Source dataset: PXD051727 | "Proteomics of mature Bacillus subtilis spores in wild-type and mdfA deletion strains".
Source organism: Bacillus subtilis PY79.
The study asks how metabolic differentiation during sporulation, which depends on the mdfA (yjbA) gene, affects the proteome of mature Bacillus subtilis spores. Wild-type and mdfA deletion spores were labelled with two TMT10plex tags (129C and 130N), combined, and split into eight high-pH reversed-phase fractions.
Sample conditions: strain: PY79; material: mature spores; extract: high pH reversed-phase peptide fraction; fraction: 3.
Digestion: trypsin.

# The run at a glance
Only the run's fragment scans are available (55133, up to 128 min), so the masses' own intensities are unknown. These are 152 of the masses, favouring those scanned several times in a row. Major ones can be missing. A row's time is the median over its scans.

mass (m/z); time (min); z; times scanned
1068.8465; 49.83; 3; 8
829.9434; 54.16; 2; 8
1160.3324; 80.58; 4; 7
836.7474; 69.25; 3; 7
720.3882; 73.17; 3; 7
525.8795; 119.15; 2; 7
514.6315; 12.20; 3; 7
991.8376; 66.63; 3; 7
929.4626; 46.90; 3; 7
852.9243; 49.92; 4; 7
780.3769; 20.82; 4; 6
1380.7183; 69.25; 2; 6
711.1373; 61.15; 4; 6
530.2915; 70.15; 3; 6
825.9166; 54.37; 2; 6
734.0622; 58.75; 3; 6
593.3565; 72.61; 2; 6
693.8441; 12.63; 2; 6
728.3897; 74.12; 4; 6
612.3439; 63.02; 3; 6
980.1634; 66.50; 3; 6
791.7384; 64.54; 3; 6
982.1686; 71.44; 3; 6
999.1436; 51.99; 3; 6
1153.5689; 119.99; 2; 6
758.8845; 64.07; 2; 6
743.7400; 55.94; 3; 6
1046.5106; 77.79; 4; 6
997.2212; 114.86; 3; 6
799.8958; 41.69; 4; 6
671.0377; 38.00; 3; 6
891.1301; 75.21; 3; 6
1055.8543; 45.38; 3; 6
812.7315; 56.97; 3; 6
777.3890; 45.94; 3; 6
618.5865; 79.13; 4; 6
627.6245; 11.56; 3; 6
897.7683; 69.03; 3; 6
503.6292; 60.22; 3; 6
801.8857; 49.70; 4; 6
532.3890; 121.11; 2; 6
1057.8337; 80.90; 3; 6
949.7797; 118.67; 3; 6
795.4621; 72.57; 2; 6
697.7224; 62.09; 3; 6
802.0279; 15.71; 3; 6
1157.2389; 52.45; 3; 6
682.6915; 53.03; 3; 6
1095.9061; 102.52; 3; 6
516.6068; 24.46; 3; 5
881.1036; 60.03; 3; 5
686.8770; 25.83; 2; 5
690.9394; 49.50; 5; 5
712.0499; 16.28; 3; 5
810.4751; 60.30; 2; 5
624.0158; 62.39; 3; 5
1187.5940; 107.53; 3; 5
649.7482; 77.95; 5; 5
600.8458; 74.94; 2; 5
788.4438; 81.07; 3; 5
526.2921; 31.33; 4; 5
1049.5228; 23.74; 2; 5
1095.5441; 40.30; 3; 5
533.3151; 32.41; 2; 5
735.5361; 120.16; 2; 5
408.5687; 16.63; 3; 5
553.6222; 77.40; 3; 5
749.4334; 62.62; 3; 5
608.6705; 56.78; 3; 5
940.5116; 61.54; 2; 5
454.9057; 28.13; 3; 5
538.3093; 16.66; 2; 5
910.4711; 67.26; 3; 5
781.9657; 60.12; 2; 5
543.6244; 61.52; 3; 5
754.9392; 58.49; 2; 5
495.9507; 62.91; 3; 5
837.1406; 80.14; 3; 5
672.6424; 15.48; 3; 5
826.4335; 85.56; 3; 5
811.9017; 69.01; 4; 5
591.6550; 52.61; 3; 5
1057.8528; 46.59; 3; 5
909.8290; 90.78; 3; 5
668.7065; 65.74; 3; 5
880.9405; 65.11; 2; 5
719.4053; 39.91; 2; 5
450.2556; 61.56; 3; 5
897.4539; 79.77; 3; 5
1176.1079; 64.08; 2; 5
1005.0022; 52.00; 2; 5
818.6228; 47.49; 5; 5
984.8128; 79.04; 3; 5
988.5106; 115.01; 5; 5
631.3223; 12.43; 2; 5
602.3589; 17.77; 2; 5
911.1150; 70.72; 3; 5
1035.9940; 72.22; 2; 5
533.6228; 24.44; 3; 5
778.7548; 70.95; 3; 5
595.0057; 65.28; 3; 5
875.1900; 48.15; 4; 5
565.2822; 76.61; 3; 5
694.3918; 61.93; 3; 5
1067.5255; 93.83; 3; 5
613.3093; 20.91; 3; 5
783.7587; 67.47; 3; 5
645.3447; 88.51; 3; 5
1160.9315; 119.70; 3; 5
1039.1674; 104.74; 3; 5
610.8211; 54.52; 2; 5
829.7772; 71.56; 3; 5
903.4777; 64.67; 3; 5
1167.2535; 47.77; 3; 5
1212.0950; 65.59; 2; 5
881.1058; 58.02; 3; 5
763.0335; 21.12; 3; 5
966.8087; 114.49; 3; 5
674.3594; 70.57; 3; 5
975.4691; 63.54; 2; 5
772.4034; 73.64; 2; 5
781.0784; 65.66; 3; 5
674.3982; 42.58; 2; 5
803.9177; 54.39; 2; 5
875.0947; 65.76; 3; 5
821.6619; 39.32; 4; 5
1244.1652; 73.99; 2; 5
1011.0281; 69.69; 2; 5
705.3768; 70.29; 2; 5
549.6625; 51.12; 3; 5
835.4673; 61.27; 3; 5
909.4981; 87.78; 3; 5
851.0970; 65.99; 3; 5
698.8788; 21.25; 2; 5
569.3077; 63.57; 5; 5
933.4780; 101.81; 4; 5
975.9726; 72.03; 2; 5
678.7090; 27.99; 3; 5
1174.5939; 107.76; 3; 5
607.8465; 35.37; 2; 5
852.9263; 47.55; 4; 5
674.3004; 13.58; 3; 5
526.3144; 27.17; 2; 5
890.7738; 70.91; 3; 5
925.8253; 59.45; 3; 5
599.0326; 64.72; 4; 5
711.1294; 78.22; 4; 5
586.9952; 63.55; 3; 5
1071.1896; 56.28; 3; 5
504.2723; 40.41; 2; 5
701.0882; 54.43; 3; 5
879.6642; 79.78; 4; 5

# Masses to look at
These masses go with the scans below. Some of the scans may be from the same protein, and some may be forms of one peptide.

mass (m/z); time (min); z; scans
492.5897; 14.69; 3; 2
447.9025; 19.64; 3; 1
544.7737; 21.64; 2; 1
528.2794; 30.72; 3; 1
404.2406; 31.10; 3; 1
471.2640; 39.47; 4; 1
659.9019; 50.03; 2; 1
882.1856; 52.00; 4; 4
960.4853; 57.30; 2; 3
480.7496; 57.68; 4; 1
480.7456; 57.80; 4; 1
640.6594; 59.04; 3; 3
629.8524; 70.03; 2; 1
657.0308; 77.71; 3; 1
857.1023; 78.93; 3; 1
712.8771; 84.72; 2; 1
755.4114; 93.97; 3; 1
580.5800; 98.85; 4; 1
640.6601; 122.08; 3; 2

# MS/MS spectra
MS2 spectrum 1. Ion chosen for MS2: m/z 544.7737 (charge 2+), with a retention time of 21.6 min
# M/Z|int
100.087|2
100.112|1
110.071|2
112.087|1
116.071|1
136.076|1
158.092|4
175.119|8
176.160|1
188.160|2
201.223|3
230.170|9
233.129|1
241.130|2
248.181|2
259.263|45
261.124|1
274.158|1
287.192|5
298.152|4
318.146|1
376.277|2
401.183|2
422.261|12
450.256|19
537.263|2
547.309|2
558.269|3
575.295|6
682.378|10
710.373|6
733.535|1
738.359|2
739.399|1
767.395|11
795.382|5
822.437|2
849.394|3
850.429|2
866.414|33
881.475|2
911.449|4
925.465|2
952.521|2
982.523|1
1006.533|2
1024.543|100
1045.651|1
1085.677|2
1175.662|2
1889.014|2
Labelled peaks: [(175.119, "y1 +R"), (287.192, "b1 +(+229.16)-G"), (450.256, "b2 +Y"), (547.309, "b3 +P"), (710.373, "b4 +Y"), (767.395, "b5 +G"), (158.092, "y1-NH3"), (575.295, "y5-CH4SO"), (738.359, "y6-CH4SO"), (850.429, "b6-CH4SO"), (422.261, "a2"), (682.378, "a4"), (739.399, "a5"), (112.087, "immonium R-NH3"), (136.076, "immonium Y"), (230.170, "cleaved tag")]
Possible identities: {"(+229.16)-GYPYGM(+15.99)R": "almost certain, 99%"}
Protein: AB hydrolase superfamily protein YisY (yisY, O06734)

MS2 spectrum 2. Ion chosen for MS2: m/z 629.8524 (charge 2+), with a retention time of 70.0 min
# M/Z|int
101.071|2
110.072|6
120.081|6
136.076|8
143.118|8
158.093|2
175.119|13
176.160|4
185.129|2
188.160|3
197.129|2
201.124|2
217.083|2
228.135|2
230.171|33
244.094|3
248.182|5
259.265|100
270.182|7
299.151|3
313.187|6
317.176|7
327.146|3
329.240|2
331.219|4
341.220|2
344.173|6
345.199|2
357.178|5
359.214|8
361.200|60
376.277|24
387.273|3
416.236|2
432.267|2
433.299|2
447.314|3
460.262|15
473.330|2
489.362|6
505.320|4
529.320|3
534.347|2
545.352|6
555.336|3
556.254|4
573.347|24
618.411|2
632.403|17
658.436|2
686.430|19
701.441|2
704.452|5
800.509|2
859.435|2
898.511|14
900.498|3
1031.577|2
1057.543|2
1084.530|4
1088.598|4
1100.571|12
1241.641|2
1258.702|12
Labelled peaks: [(175.119, "y1 +R"), (361.200, "y2 +W"), (900.498, "y7"), (359.214, "b1 +(+229.16)-E"), (460.262, "b2 +T"), (573.347, "b3 +I"), (686.430, "b4 +I"), (898.511, "b6 +PD"), (158.093, "y1-NH3"), (344.173, "y2-NH3"), (556.254, "y4-NH3"), (555.336, "b3-H2O"), (331.219, "a1"), (432.267, "a2"), (545.352, "a3"), (658.436, "a4"), (1258.702, "prec"), (230.171, "cleaved tag")]
Possible identities: {"(+229.16)-ETIIPDWR": "almost certain, 99%"}
Protein: Putative ribosomal N-acetyltransferase YdaF (ydaF, P96579)

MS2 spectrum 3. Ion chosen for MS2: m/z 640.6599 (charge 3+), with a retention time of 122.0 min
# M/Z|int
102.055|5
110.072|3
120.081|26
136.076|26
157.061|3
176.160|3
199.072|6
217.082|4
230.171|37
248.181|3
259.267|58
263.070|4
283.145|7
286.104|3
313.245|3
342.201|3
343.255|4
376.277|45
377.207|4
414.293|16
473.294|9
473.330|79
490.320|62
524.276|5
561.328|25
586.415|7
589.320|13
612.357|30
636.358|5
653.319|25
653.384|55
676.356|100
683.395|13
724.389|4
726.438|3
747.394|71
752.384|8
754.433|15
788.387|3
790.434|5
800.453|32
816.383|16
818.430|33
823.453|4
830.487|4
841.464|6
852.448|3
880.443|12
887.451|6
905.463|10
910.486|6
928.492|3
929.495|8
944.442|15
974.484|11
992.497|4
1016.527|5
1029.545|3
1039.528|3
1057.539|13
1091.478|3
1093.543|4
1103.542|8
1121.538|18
Labelled peaks: [(376.277, "y1 +K(+229.16)"), (473.330, "y2 +P"), (586.415, "y3 +L"), (377.207, "b1 +(+229.16)-M(+15.99)"), (524.276, "b2 +F"), (653.319, "b3 +E"), (816.383, "b4 +Y"), (944.442, "b5 +Q"), (1091.478, "b6 +M(+15.99)"), (589.320, "b3-CH4SO"), (752.384, "b4-CH4SO"), (880.443, "b5-CH4SO"), (788.387, "a4"), (102.055, "immonium E"), (120.081, "immonium F"), (136.076, "immonium Y"), (230.171, "cleaved tag")]
Possible identities: {"(+229.16)-M(+15.99)FEYQM(+15.99)NELPK(+229.16)": "almost certain, 99%"}
Protein: AB hydrolase superfamily protein YisY (yisY, O06734)

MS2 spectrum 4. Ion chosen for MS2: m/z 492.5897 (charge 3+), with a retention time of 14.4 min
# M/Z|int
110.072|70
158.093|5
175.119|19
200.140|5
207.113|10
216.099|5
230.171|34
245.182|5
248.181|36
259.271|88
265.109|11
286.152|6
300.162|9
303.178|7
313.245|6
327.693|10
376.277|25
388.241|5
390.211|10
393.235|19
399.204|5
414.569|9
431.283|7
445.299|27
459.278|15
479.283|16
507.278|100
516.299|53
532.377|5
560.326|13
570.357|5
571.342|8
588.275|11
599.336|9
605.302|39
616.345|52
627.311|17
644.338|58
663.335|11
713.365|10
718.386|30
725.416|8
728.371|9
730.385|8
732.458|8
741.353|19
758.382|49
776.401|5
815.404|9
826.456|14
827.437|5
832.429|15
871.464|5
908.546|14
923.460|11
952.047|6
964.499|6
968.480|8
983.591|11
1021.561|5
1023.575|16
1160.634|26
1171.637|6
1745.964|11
Labelled peaks: [(175.119, "y1 +R"), (303.178, "y2 +Q"), (390.211, "y3 +S"), (605.302, "y5 +NT"), (718.386, "y6 +L"), (832.429, "y7 +N"), (393.235, "b1 +(+229.16)-Y"), (507.278, "b2 +N"), (644.338, "b3 +H"), (758.382, "b4 +N"), (871.464, "b5 +L"), (158.093, "y1-NH3"), (286.152, "y2-NH3"), (588.275, "y5-NH3"), (815.404, "y7-NH3"), (627.311, "b3-NH3"), (741.353, "b4-NH3"), (968.480, "b6-NH3"), (479.283, "a2"), (616.345, "a3"), (730.385, "a4"), (216.099, "int. NT"), (110.072, "immonium H"), (230.171, "cleaved tag")]
Possible identities: {"(+229.16)-YNHNLNTSQR": "almost certain, 99%"}
Protein: Biotin synthase (bioB, P53557)

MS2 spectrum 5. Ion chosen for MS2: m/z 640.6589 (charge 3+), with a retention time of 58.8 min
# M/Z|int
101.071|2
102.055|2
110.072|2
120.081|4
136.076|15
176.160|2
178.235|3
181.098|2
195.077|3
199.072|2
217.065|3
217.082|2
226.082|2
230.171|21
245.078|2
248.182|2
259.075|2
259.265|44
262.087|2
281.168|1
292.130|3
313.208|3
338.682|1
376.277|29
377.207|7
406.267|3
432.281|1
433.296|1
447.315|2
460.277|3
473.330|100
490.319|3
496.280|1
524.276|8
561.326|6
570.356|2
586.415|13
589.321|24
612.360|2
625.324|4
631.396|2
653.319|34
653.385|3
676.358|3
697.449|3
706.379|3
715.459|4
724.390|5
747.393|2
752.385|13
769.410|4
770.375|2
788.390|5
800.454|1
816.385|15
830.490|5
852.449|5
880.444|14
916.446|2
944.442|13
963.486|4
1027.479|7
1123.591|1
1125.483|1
Same precursor as scan 3, but 63 min earlier. The peaks in common include scan 3's b1, b2, b3, b4, b5, y1, y2 and y3.
Labelled peaks: [(376.277, "y1 +K(+229.16)"), (473.330, "y2 +P"), (586.415, "y3 +L"), (715.459, "y4 +E"), (377.207, "b1 +(+229.16)-M(+15.99)"), (524.276, "b2 +F"), (653.319, "b3 +E"), (816.385, "b4 +Y"), (944.442, "b5 +Q"), (697.449, "y4-H2O"), (460.277, "b2-CH4SO"), (589.321, "b3-CH4SO"), (752.385, "b4-CH4SO"), (880.444, "b5-CH4SO"), (1027.479, "b6-CH4SO"), (496.280, "a2"), (625.324, "a3"), (788.390, "a4"), (916.446, "a5"), (262.087, "int. M(+15.99)N"), (292.130, "int. YQ"), (101.071, "immonium Q"), (102.055, "immonium E"), (120.081, "immonium F"), (136.076, "immonium Y"), (230.171, "cleaved tag")]
Possible identities: {"(+229.16)-M(+15.99)FEYQM(+15.99)NELPK(+229.16)": "almost certain, 99%"}
Protein: AB hydrolase superfamily protein YisY (yisY, O06734)
Another precursor seems to contribute: (+229.16)-LAM(+15.99)DAASSEFYNK(+229.16) (3+, m/z 641.00): y2 490.319, b3 561.326, y3 653.385, b4 676.358, b5 747.393, y4 800.454

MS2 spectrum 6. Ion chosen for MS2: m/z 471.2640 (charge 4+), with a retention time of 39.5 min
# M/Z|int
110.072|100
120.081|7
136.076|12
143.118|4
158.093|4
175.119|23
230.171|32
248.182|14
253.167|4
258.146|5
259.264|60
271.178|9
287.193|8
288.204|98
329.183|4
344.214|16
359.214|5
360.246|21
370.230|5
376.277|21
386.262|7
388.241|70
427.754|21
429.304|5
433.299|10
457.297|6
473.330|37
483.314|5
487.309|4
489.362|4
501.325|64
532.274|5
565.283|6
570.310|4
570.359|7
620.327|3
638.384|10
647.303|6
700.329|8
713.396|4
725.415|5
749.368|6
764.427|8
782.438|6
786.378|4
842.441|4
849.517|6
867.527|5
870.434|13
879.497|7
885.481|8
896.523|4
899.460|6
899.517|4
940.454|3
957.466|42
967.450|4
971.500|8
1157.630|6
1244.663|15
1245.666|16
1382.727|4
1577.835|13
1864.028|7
Labelled peaks: [(175.119, "y1 +R"), (288.204, "y2 +L"), (532.274, "y4 +ED"), (647.303, "y5 +D"), (1157.630, "y10"), (1244.663, "y11 +S"), (287.193, "b1 +(+229.16)-G"), (388.241, "b2 +T"), (501.325, "b3 +I"), (638.384, "b4 +H"), (725.415, "b5 +S"), (782.438, "b6 +G"), (158.093, "y1-NH3"), (271.178, "y2-NH3"), (786.378, "y6-NH3"), (899.460, "y7-NH3"), (570.310, "y10-H2O 2+"), (370.230, "b2-H2O"), (483.314, "b3-H2O"), (764.427, "b6-H2O"), (360.246, "a2"), (473.330, "a3"), (258.146, "int. SGI"), (329.183, "int. SGIA"), (110.072, "immonium H"), (230.171, "cleaved tag"), (1245.666, "y11 isotope")]
Possible identities: {"(+229.16)-GTIHSGIALRDEDLR": "almost certain, 99%"}
Protein: AB hydrolase superfamily protein YisY (yisY, O06734)

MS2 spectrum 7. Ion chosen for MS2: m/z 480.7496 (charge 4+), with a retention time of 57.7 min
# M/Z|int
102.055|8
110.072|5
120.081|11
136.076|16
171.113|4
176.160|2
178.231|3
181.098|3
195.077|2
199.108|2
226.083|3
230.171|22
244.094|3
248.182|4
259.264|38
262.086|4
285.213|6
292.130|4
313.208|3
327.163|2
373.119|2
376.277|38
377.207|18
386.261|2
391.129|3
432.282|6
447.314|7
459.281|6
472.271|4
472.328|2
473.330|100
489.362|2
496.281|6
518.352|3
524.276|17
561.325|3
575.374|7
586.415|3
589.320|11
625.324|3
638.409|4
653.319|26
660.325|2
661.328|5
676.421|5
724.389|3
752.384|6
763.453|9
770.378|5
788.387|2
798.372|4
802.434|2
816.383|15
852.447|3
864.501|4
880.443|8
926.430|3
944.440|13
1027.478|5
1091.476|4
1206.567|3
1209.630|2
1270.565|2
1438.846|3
The same neutral mass as scan 3, in a different charge state, but 64 min earlier. The peaks in common include that scan's b2, b3, b4, b5, b6, y1, y2 and y3.
Labelled peaks: [(376.277, "y1 +K(+229.16)"), (473.330, "y2 +P"), (586.415, "y3 +L"), (377.207, "b1 +(+229.16)-M(+15.99)"), (524.276, "b2 +F"), (653.319, "b3 +E"), (816.383, "b4 +Y"), (944.440, "b5 +Q"), (1091.476, "b6 +M(+15.99)"), (589.320, "b3-CH4SO"), (752.384, "b4-CH4SO"), (798.372, "b4-H2O"), (880.443, "b5-CH4SO"), (926.430, "b5-H2O"), (1027.478, "b6-CH4SO"), (1270.565, "b8-CH4SO"), (496.281, "a2"), (625.324, "a3"), (788.387, "a4"), (226.083, "int. NE-H2O"), (244.094, "int. NE"), (262.086, "int. M(+15.99)N"), (292.130, "int. YQ"), (373.119, "int. M(+15.99)NE-H2O"), (391.129, "int. M(+15.99)NE"), (102.055, "immonium E"), (120.081, "immonium F"), (136.076, "immonium Y"), (230.171, "cleaved tag")]
Possible identities: {"(+229.16)-M(+15.99)FEYQM(+15.99)NELPK(+229.16)": "highly likely, 90%"}
Protein: AB hydrolase superfamily protein YisY (yisY, O06734)

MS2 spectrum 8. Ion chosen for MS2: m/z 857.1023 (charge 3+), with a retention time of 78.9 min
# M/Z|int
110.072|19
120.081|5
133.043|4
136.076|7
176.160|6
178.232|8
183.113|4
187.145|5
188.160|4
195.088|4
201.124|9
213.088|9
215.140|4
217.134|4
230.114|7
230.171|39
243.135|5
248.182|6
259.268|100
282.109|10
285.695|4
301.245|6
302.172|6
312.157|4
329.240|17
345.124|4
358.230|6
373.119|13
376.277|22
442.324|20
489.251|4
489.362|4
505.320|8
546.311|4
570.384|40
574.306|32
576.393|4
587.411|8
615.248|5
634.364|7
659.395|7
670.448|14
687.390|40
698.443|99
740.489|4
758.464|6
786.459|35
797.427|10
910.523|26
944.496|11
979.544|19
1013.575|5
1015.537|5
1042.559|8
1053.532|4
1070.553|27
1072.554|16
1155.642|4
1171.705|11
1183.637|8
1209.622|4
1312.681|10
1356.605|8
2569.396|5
Labelled peaks: [(376.277, "y1 +K(+229.16)"), (505.320, "y2 +E"), (634.364, "y3 +E"), (797.427, "y4 +Y"), (944.496, "y5 +F"), (1015.537, "y6 +A"), (1072.554, "y7 +G"), (1209.622, "y8 +H"), (358.230, "b1 +(+229.16)-Q"), (574.306, "b3 +SE"), (687.390, "b4 +L"), (786.459, "b5 +V"), (546.311, "a3"), (659.395, "a4"), (758.464, "a5"), (110.072, "immonium H"), (120.081, "immonium F"), (136.076, "immonium Y"), (230.171, "cleaved tag")]
Possible identities: {"(+229.16)-QSELVPFAN(+0.98)SGHGAFYEEK(+229.16)": "more likely than not, 80%", "(+229.16)-QSELVPFANSGHGAFYEEK(+229.16) with an M+1 precursor": "less likely, 5%"}
Protein: AB hydrolase superfamily protein YisY (yisY, O06734)

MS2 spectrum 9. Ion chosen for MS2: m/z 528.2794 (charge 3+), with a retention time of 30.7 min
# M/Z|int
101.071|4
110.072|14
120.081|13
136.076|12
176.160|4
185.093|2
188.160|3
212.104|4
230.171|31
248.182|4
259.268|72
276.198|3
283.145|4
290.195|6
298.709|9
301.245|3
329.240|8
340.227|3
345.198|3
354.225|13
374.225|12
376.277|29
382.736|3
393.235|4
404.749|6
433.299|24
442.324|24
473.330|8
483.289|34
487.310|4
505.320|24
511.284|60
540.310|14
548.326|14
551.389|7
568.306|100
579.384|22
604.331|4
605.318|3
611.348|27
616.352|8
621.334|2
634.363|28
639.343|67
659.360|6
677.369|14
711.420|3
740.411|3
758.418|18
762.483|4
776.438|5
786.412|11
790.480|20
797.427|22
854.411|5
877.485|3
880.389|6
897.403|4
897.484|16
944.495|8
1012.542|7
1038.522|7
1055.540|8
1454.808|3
Labelled peaks: [(376.277, "y1 +K(+229.16)"), (505.320, "y2 +E"), (634.363, "y3 +E"), (797.427, "y4 +Y"), (944.495, "y5 +F"), (374.225, "b2 +(+229.16)-SG"), (511.284, "b3 +H"), (568.306, "b4 +G"), (639.343, "b5 +A"), (786.412, "b6 +F"), (487.310, "y2-H2O"), (616.352, "y3-H2O"), (621.334, "b5-H2O"), (483.289, "a3"), (540.310, "a4"), (611.348, "a5"), (758.418, "a6"), (110.072, "immonium H"), (120.081, "immonium F"), (136.076, "immonium Y"), (230.171, "cleaved tag")]
Possible identities: {"(+229.16)-SGHGAFYEEK(+229.16)": "almost certain, 99%"}
Protein: AB hydrolase superfamily protein YisY (yisY, O06734)

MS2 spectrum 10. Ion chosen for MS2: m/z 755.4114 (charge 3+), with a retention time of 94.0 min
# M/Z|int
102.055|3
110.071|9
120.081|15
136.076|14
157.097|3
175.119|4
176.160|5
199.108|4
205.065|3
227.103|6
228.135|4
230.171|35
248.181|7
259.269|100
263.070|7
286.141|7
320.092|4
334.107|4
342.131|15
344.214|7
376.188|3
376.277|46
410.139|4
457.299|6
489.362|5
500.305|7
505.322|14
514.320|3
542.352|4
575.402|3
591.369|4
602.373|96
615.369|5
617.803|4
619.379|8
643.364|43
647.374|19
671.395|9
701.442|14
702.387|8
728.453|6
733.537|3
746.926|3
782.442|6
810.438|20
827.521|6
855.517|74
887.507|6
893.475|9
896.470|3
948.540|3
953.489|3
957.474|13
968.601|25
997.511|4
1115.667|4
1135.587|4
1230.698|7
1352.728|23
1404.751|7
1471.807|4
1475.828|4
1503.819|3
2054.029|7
Labelled peaks: [(376.277, "y1 +K(+229.16)"), (505.322, "y2 +E"), (602.373, "y3 +P"), (701.442, "y4 +V"), (887.507, "y6 +GE"), (344.214, "b1 +(+229.16)-N"), (457.299, "b2 +I"), (514.320, "b3 +G"), (643.364, "b4 +E"), (855.517, "b6 +LV"), (968.601, "b7 +I"), (1115.667, "b8 +F"), (1230.698, "b9 +D"), (615.369, "a4"), (827.521, "a6"), (199.108, "int. PE-CO"), (205.065, "int. M(+15.99)G"), (227.103, "int. PE"), (263.070, "int. DM(+15.99)"), (286.141, "int. GEV"), (320.092, "int. DM(+15.99)G"), (334.107, "int. M(+15.99)GE"), (376.188, "int. IFD"), (410.139, "int. FDM(+15.99)"), (102.055, "immonium E"), (120.081, "immonium F"), (230.171, "cleaved tag")]
Possible identities: {"(+229.16)-NIGELVIFDM(+15.99)GEVPEK(+229.16)": "almost certain, 99%"}
Protein: Uncharacterized protein YwrJ (ywrJ, O05223)

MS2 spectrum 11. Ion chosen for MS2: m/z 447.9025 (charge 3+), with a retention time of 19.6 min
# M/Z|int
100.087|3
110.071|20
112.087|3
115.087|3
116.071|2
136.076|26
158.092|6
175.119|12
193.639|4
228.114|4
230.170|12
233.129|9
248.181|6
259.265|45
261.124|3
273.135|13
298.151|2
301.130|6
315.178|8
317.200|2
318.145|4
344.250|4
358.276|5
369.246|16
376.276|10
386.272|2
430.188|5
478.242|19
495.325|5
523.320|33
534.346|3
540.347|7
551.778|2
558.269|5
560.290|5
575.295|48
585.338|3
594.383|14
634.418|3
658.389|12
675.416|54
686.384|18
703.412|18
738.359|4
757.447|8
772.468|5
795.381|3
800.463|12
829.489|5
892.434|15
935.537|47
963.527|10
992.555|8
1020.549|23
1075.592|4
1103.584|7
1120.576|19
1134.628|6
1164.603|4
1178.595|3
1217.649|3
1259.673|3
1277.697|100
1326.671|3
Compared with scan 1, the neutral mass is about 253.15 Da heavier. Shared peaks include scan 1's y1. Shifted by that mass: that scan's b1 to 540.347 (b3 here), b2 to 703.412 (b4 here), b3 to 800.463 (b5 here), b4 to 963.527 (b6 here), b5 to 1020.549 (b7 here).
Labelled peaks: [(175.119, "y1 +R"), (430.188, "y7 2+"), (386.272, "b1 +(+229.16)-R"), (193.639, "b1 2+"), (540.347, "b3 +PG"), (703.412, "b4 +Y"), (800.463, "b5 +P"), (963.527, "b6 +Y"), (1020.549, "b7 +G"), (158.092, "y1-NH3"), (315.178, "y3-CH4SO"), (478.242, "y4-CH4SO"), (738.359, "y6-CH4SO"), (795.381, "y7-CH4SO"), (892.434, "y8-CH4SO"), (523.320, "b3-NH3"), (686.384, "b4-NH3"), (1103.584, "b8-CH4SO"), (575.295, "b8-H2O 2+"), (358.276, "a1"), (675.416, "a4"), (772.468, "a5"), (935.537, "a6"), (992.555, "a7"), (318.145, "int. PGY"), (112.087, "immonium R-NH3"), (136.076, "immonium Y"), (230.170, "cleaved tag")]
Possible identities: {"(+229.16)-RPGYPYGM(+15.99)R": "almost certain, 99%"}
Protein: AB hydrolase superfamily protein YisY (yisY, O06734)

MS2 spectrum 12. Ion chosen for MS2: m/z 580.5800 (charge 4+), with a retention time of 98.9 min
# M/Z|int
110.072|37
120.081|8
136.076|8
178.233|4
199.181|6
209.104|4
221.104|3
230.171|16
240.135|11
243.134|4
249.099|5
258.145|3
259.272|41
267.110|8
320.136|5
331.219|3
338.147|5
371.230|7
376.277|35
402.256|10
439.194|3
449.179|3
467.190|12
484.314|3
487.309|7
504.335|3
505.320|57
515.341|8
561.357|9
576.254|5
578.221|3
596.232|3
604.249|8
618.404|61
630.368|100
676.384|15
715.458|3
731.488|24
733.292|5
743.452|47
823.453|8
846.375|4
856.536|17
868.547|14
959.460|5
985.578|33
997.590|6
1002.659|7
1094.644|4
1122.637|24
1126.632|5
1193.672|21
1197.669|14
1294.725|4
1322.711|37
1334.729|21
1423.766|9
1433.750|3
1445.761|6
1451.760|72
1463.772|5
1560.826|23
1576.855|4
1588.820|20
Labelled peaks: [(376.277, "y1 +K(+229.16)"), (505.320, "y2 +E"), (618.404, "y3 +I"), (731.488, "y4 +L"), (868.547, "y5 +H"), (997.590, "y6 +E"), (1126.632, "y7 +E"), (1197.669, "y8 +A"), (1334.729, "y9 +H"), (1463.772, "y10 +E"), (1576.855, "y11 +I"), (331.219, "b1 +(+229.16)-T"), (402.256, "b2 +A"), (515.341, "b3 +L"), (630.368, "b4 +D"), (743.452, "b5 +I"), (856.536, "b6 +I"), (985.578, "b7 +E"), (1122.637, "b8 +H"), (1193.672, "b9 +A"), (1322.711, "b10 +E"), (1451.760, "b11 +E"), (1588.820, "b12 +H"), (487.309, "y2-H2O"), (1445.761, "y10-H2O"), (1433.750, "b11-H2O"), (715.458, "a5"), (1094.644, "a8"), (1294.725, "a10"), (1423.766, "a11"), (1560.826, "a12"), (209.104, "int. HA"), (243.134, "int. IE"), (249.099, "int. EH-H2O"), (267.110, "int. EH"), (320.136, "int. EHA-H2O"), (338.147, "int. EHA"), (467.190, "int. EHAE"), (110.072, "immonium H"), (230.171, "cleaved tag")]
Possible identities: {"(+229.16)-TALDIIEHAEEHLIEK(+229.16)": "almost certain, 99%"}
Protein: HTH-type transcriptional repressor OpcR (opcR, O34709)

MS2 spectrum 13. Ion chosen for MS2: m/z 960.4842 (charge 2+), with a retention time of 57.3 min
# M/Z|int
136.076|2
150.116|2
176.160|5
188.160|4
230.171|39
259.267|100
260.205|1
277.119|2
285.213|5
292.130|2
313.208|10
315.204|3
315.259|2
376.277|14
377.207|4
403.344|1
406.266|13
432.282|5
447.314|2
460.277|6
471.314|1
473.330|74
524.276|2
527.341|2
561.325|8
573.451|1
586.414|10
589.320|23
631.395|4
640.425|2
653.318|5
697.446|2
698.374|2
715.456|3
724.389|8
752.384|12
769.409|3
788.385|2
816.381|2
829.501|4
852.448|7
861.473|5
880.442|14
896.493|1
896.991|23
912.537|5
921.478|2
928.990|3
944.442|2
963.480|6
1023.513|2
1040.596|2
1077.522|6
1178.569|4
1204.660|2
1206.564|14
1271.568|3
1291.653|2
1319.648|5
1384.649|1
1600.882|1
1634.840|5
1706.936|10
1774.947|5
Same neutral mass as scan 5, at another charge, but 2 min earlier. Shared peaks include that scan's b2, b3, b4, b5, y1, y2, y3 and y4.
Labelled peaks: [(376.277, "y1 +K(+229.16)"), (473.330, "y2 +P"), (586.414, "y3 +L"), (715.456, "y4 +E"), (829.501, "y5 +N"), (377.207, "b1 +(+229.16)-M(+15.99)"), (524.276, "b2 +F"), (653.318, "b3 +E"), (816.381, "b4 +Y"), (944.442, "b5 +Q"), (697.446, "y4-H2O"), (912.537, "y6-CH4SO"), (1040.596, "y7-CH4SO"), (460.277, "b2-CH4SO"), (589.320, "b3-CH4SO"), (752.384, "b4-CH4SO"), (880.442, "b5-CH4SO"), (788.385, "a4"), (136.076, "immonium Y"), (230.171, "cleaved tag")]
Possible identities: {"(+229.16)-M(+15.99)FEYQM(+15.99)NELPK(+229.16)": "almost certain, 99%"}
Protein: AB hydrolase superfamily protein YisY (yisY, O06734)

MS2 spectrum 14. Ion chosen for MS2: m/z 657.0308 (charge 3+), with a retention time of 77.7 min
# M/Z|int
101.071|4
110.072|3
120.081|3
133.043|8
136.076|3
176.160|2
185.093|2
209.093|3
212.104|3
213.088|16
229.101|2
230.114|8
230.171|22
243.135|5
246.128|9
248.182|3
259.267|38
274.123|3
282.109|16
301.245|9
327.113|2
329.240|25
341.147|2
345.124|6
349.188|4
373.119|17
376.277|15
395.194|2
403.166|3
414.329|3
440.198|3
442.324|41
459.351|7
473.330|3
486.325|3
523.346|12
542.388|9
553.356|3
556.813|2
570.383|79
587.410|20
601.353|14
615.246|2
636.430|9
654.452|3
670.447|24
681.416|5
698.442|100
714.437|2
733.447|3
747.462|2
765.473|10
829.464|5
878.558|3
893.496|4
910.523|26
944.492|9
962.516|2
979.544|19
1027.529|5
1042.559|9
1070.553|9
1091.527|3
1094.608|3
Labelled peaks: [(376.277, "y1 +K(+229.16)"), (523.346, "y2 +F"), (636.430, "y3 +L"), (765.473, "y4 +E"), (878.558, "y5 +I"), (486.325, "b2 +K(+229.16)Q"), (601.353, "b3 +D"), (714.437, "b4 +I"), (829.464, "b5 +D"), (944.492, "b6 +D"), (1091.527, "b7 +M(+15.99)"), (747.462, "y4-H2O"), (1027.529, "b7-CH4SO"), (101.071, "immonium Q"), (120.081, "immonium F"), (230.171, "cleaved tag")]
Possible identities: {"K(+229.16)QDIDDM(+15.99)IELFK(+229.16)": "highly likely, 90%"}
Protein: AB hydrolase superfamily protein YisY (yisY, O06734)

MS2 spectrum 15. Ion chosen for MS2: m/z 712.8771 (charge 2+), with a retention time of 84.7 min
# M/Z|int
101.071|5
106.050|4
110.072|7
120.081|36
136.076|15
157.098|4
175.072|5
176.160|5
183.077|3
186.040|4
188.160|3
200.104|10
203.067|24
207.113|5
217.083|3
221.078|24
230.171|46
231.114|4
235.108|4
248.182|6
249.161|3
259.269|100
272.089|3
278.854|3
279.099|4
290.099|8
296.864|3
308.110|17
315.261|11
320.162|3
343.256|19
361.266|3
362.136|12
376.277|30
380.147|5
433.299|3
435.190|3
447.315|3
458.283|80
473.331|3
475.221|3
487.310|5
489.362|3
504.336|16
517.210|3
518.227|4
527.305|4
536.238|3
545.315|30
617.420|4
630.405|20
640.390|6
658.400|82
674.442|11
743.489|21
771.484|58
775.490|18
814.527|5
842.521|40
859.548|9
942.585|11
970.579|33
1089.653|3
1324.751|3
Labelled peaks: [(106.050, "y1 +S"), (221.078, "y2 +N(+0.98)"), (308.110, "y3 +S"), (343.256, "b1 +(+229.16)-I"), (458.283, "b2 +N(+0.98)"), (545.315, "b3 +S"), (658.400, "b4 +L"), (771.484, "b5 +I"), (842.521, "b6 +A"), (970.579, "b7 +Q"), (203.067, "y2-H2O"), (290.099, "y3-H2O"), (527.305, "b3-H2O"), (640.390, "b4-H2O"), (315.261, "a1"), (630.405, "a4"), (743.489, "a5"), (814.527, "a6"), (942.585, "a7"), (200.104, "int. AQ"), (207.113, "int. FS-CO"), (235.108, "int. FS"), (101.071, "immonium Q"), (120.081, "immonium F"), (230.171, "cleaved tag")]
Possible identities: {"(+229.16)-IN(+0.98)SLIAQFSN(+0.98)S": "almost certain, 99%"}
Protein: AB hydrolase superfamily protein YisY (yisY, O06734)

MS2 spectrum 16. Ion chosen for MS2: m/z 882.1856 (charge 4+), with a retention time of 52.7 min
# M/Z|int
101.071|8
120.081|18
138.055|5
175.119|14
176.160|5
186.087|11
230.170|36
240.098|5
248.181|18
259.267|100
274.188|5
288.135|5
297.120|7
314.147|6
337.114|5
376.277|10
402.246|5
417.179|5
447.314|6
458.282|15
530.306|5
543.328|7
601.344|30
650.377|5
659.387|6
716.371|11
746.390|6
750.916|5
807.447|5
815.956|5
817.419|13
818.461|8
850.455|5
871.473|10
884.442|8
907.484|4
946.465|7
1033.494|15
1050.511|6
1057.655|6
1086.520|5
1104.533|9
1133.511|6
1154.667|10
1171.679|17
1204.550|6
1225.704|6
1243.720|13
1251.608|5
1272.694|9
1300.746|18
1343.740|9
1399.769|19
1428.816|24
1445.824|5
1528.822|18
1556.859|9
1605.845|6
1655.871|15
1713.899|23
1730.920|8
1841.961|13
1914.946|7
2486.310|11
Labelled peaks: -
Possible identities: unassigned

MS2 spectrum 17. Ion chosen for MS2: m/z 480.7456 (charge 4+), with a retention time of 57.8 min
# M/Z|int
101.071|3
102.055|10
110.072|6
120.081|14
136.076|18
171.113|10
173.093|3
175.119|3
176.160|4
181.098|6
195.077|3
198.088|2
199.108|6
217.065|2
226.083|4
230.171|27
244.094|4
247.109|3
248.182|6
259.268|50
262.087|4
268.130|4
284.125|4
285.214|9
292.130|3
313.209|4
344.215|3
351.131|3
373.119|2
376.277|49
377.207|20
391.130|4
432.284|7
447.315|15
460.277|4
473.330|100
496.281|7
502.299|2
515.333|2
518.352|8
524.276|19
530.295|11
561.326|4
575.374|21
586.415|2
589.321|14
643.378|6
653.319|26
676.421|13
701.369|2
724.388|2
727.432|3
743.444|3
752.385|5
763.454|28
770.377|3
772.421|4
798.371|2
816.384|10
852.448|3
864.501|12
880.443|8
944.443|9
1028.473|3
Same neutral mass as scan 13, at another charge and at about the same time. Recurring here: scan 13's b1, b2, b3, b4, b5, y1, y2 and y3.
Labelled peaks: [(376.277, "y1 +K(+229.16)"), (473.330, "y2 +P"), (586.415, "y3 +L"), (377.207, "b1 +(+229.16)-M(+15.99)"), (524.276, "b2 +F"), (653.319, "b3 +E"), (816.384, "b4 +Y"), (944.443, "b5 +Q"), (460.277, "b2-CH4SO"), (589.321, "b3-CH4SO"), (752.385, "b4-CH4SO"), (798.371, "b4-H2O"), (880.443, "b5-CH4SO"), (496.281, "a2"), (226.083, "int. NE-H2O"), (244.094, "int. NE"), (262.087, "int. M(+15.99)N"), (292.130, "int. YQ"), (373.119, "int. M(+15.99)NE-H2O"), (391.130, "int. M(+15.99)NE"), (101.071, "immonium Q"), (102.055, "immonium E"), (120.081, "immonium F"), (136.076, "immonium Y"), (230.171, "cleaved tag")]
Possible identities: {"(+229.16)-M(+15.99)FEYQM(+15.99)NELPK(+229.16)": "almost certain, 99%"}
Protein: AB hydrolase superfamily protein YisY (yisY, O06734)

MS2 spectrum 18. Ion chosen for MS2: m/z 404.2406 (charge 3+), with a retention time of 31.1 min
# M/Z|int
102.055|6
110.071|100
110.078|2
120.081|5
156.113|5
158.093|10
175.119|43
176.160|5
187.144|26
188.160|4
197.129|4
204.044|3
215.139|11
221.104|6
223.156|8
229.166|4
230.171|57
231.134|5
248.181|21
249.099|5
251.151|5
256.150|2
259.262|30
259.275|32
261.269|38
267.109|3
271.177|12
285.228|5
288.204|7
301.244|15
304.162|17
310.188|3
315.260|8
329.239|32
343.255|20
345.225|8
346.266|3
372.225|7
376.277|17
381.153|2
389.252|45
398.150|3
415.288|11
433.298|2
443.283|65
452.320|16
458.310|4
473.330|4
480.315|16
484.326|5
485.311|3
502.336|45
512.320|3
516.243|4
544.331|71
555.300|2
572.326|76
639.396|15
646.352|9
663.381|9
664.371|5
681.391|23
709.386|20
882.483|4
Labelled peaks: [(175.119, "y1 +R"), (288.204, "y2 +I"), (389.252, "y3 +T"), (502.336, "y4 +I"), (639.396, "y5 +H"), (882.483, "y7 +NE"), (329.239, "b1 +(+229.16)-V"), (443.283, "b2 +N"), (572.326, "b3 +E"), (709.386, "b4 +H"), (158.093, "y1-NH3"), (271.177, "y2-NH3"), (372.225, "y3-NH3"), (484.326, "y4-H2O"), (485.311, "y4-NH3"), (555.300, "b3-NH3"), (301.244, "a1"), (415.288, "a2"), (544.331, "a3"), (681.391, "a4"), (187.144, "int. IT-CO"), (197.129, "int. IT-H2O"), (215.139, "int. IT"), (223.156, "int. HI-CO"), (249.099, "int. EH-H2O"), (251.151, "int. HI"), (267.109, "int. EH"), (381.153, "int. NEH"), (102.055, "immonium E"), (110.071, "immonium H"), (230.171, "cleaved tag")]
Possible identities: {"(+229.16)-VNEHITIR": "almost certain, 99%"}
Protein: Putative ribosomal N-acetyltransferase YdaF (ydaF, P96579)

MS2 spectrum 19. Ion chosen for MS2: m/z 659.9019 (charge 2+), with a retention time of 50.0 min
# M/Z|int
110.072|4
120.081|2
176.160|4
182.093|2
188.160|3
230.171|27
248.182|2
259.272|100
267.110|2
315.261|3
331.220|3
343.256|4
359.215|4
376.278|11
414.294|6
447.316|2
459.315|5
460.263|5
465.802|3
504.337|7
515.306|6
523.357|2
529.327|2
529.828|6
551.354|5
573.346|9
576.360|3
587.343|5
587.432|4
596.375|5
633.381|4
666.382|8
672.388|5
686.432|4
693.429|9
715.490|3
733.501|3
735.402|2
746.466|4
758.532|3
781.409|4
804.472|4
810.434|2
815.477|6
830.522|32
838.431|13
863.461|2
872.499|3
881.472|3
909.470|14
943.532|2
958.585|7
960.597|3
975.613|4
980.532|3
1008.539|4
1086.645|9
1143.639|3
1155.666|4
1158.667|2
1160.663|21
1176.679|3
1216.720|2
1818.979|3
Labelled peaks: [(376.278, "y1 +K(+229.16)"), (447.316, "y2 +A"), (504.337, "y3 +G"), (633.381, "y4 +E"), (746.466, "y5 +L"), (960.597, "y7 +TL"), (359.215, "b1 +(+229.16)-E"), (460.263, "b2 +T"), (573.346, "b3 +L"), (686.432, "b4 +L"), (815.477, "b5 +E"), (872.499, "b6 +G"), (943.532, "b7 +A"), (331.220, "a1"), (230.171, "cleaved tag")]
Possible identities: {"(+229.16)-ETLLEGAK(+229.16)": "almost certain, 99%"}
Protein: Biotin synthase (bioB, P53557)

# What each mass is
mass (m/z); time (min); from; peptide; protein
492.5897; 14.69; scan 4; (+229.16)-YNHNLNTSQR; bioB
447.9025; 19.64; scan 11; (+229.16)-RPGYPYGM(+15.99)R; yisY
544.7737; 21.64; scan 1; (+229.16)-GYPYGM(+15.99)R; yisY
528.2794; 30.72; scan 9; (+229.16)-SGHGAFYEEK(+229.16); yisY
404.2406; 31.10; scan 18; (+229.16)-VNEHITIR; ydaF
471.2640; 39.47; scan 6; (+229.16)-GTIHSGIALRDEDLR; yisY
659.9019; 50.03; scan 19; (+229.16)-ETLLEGAK(+229.16); bioB
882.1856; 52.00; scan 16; unknown; -
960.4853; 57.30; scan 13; (+229.16)-M(+15.99)FEYQM(+15.99)NELPK(+229.16); yisY
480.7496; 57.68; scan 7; (+229.16)-M(+15.99)FEYQM(+15.99)NELPK(+229.16); yisY
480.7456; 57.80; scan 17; (+229.16)-M(+15.99)FEYQM(+15.99)NELPK(+229.16); yisY
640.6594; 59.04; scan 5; (+229.16)-M(+15.99)FEYQM(+15.99)NELPK(+229.16); yisY
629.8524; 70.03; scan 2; (+229.16)-ETIIPDWR; ydaF
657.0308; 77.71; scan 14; K(+229.16)QDIDDM(+15.99)IELFK(+229.16); yisY
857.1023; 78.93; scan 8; (+229.16)-QSELVPFAN(+0.98)SGHGAFYEEK(+229.16) (uncertain); yisY
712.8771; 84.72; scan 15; (+229.16)-IN(+0.98)SLIAQFSN(+0.98)S; yisY
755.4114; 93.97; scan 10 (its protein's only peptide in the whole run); (+229.16)-NIGELVIFDM(+15.99)GEVPEK(+229.16); ywrJ (rests on one peptide)
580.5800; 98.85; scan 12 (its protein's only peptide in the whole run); (+229.16)-TALDIIEHAEEHLIEK(+229.16); opcR (rests on one peptide)
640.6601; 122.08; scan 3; (+229.16)-M(+15.99)FEYQM(+15.99)NELPK(+229.16); yisY

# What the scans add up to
- Scans 1, 3, 5, 6, 7, 8, 9, 11, 13, 14, 15 and 17: 8 peptides of AB hydrolase superfamily protein YisY (yisY, O06734). These scans cover residues 36-46, 130-150, 188-202, 237-255 and 258-268 of its 268 residues.
- Scans 2 and 18: 2 peptides of Putative ribosomal N-acetyltransferase YdaF (ydaF, P96579). These scans cover residues 6-13 and 52-59 of its 183 residues.
- Scans 4 and 19: 2 peptides of Biotin synthase (bioB, P53557). These scans cover residues 91-98 and 163-172 of its 335 residues.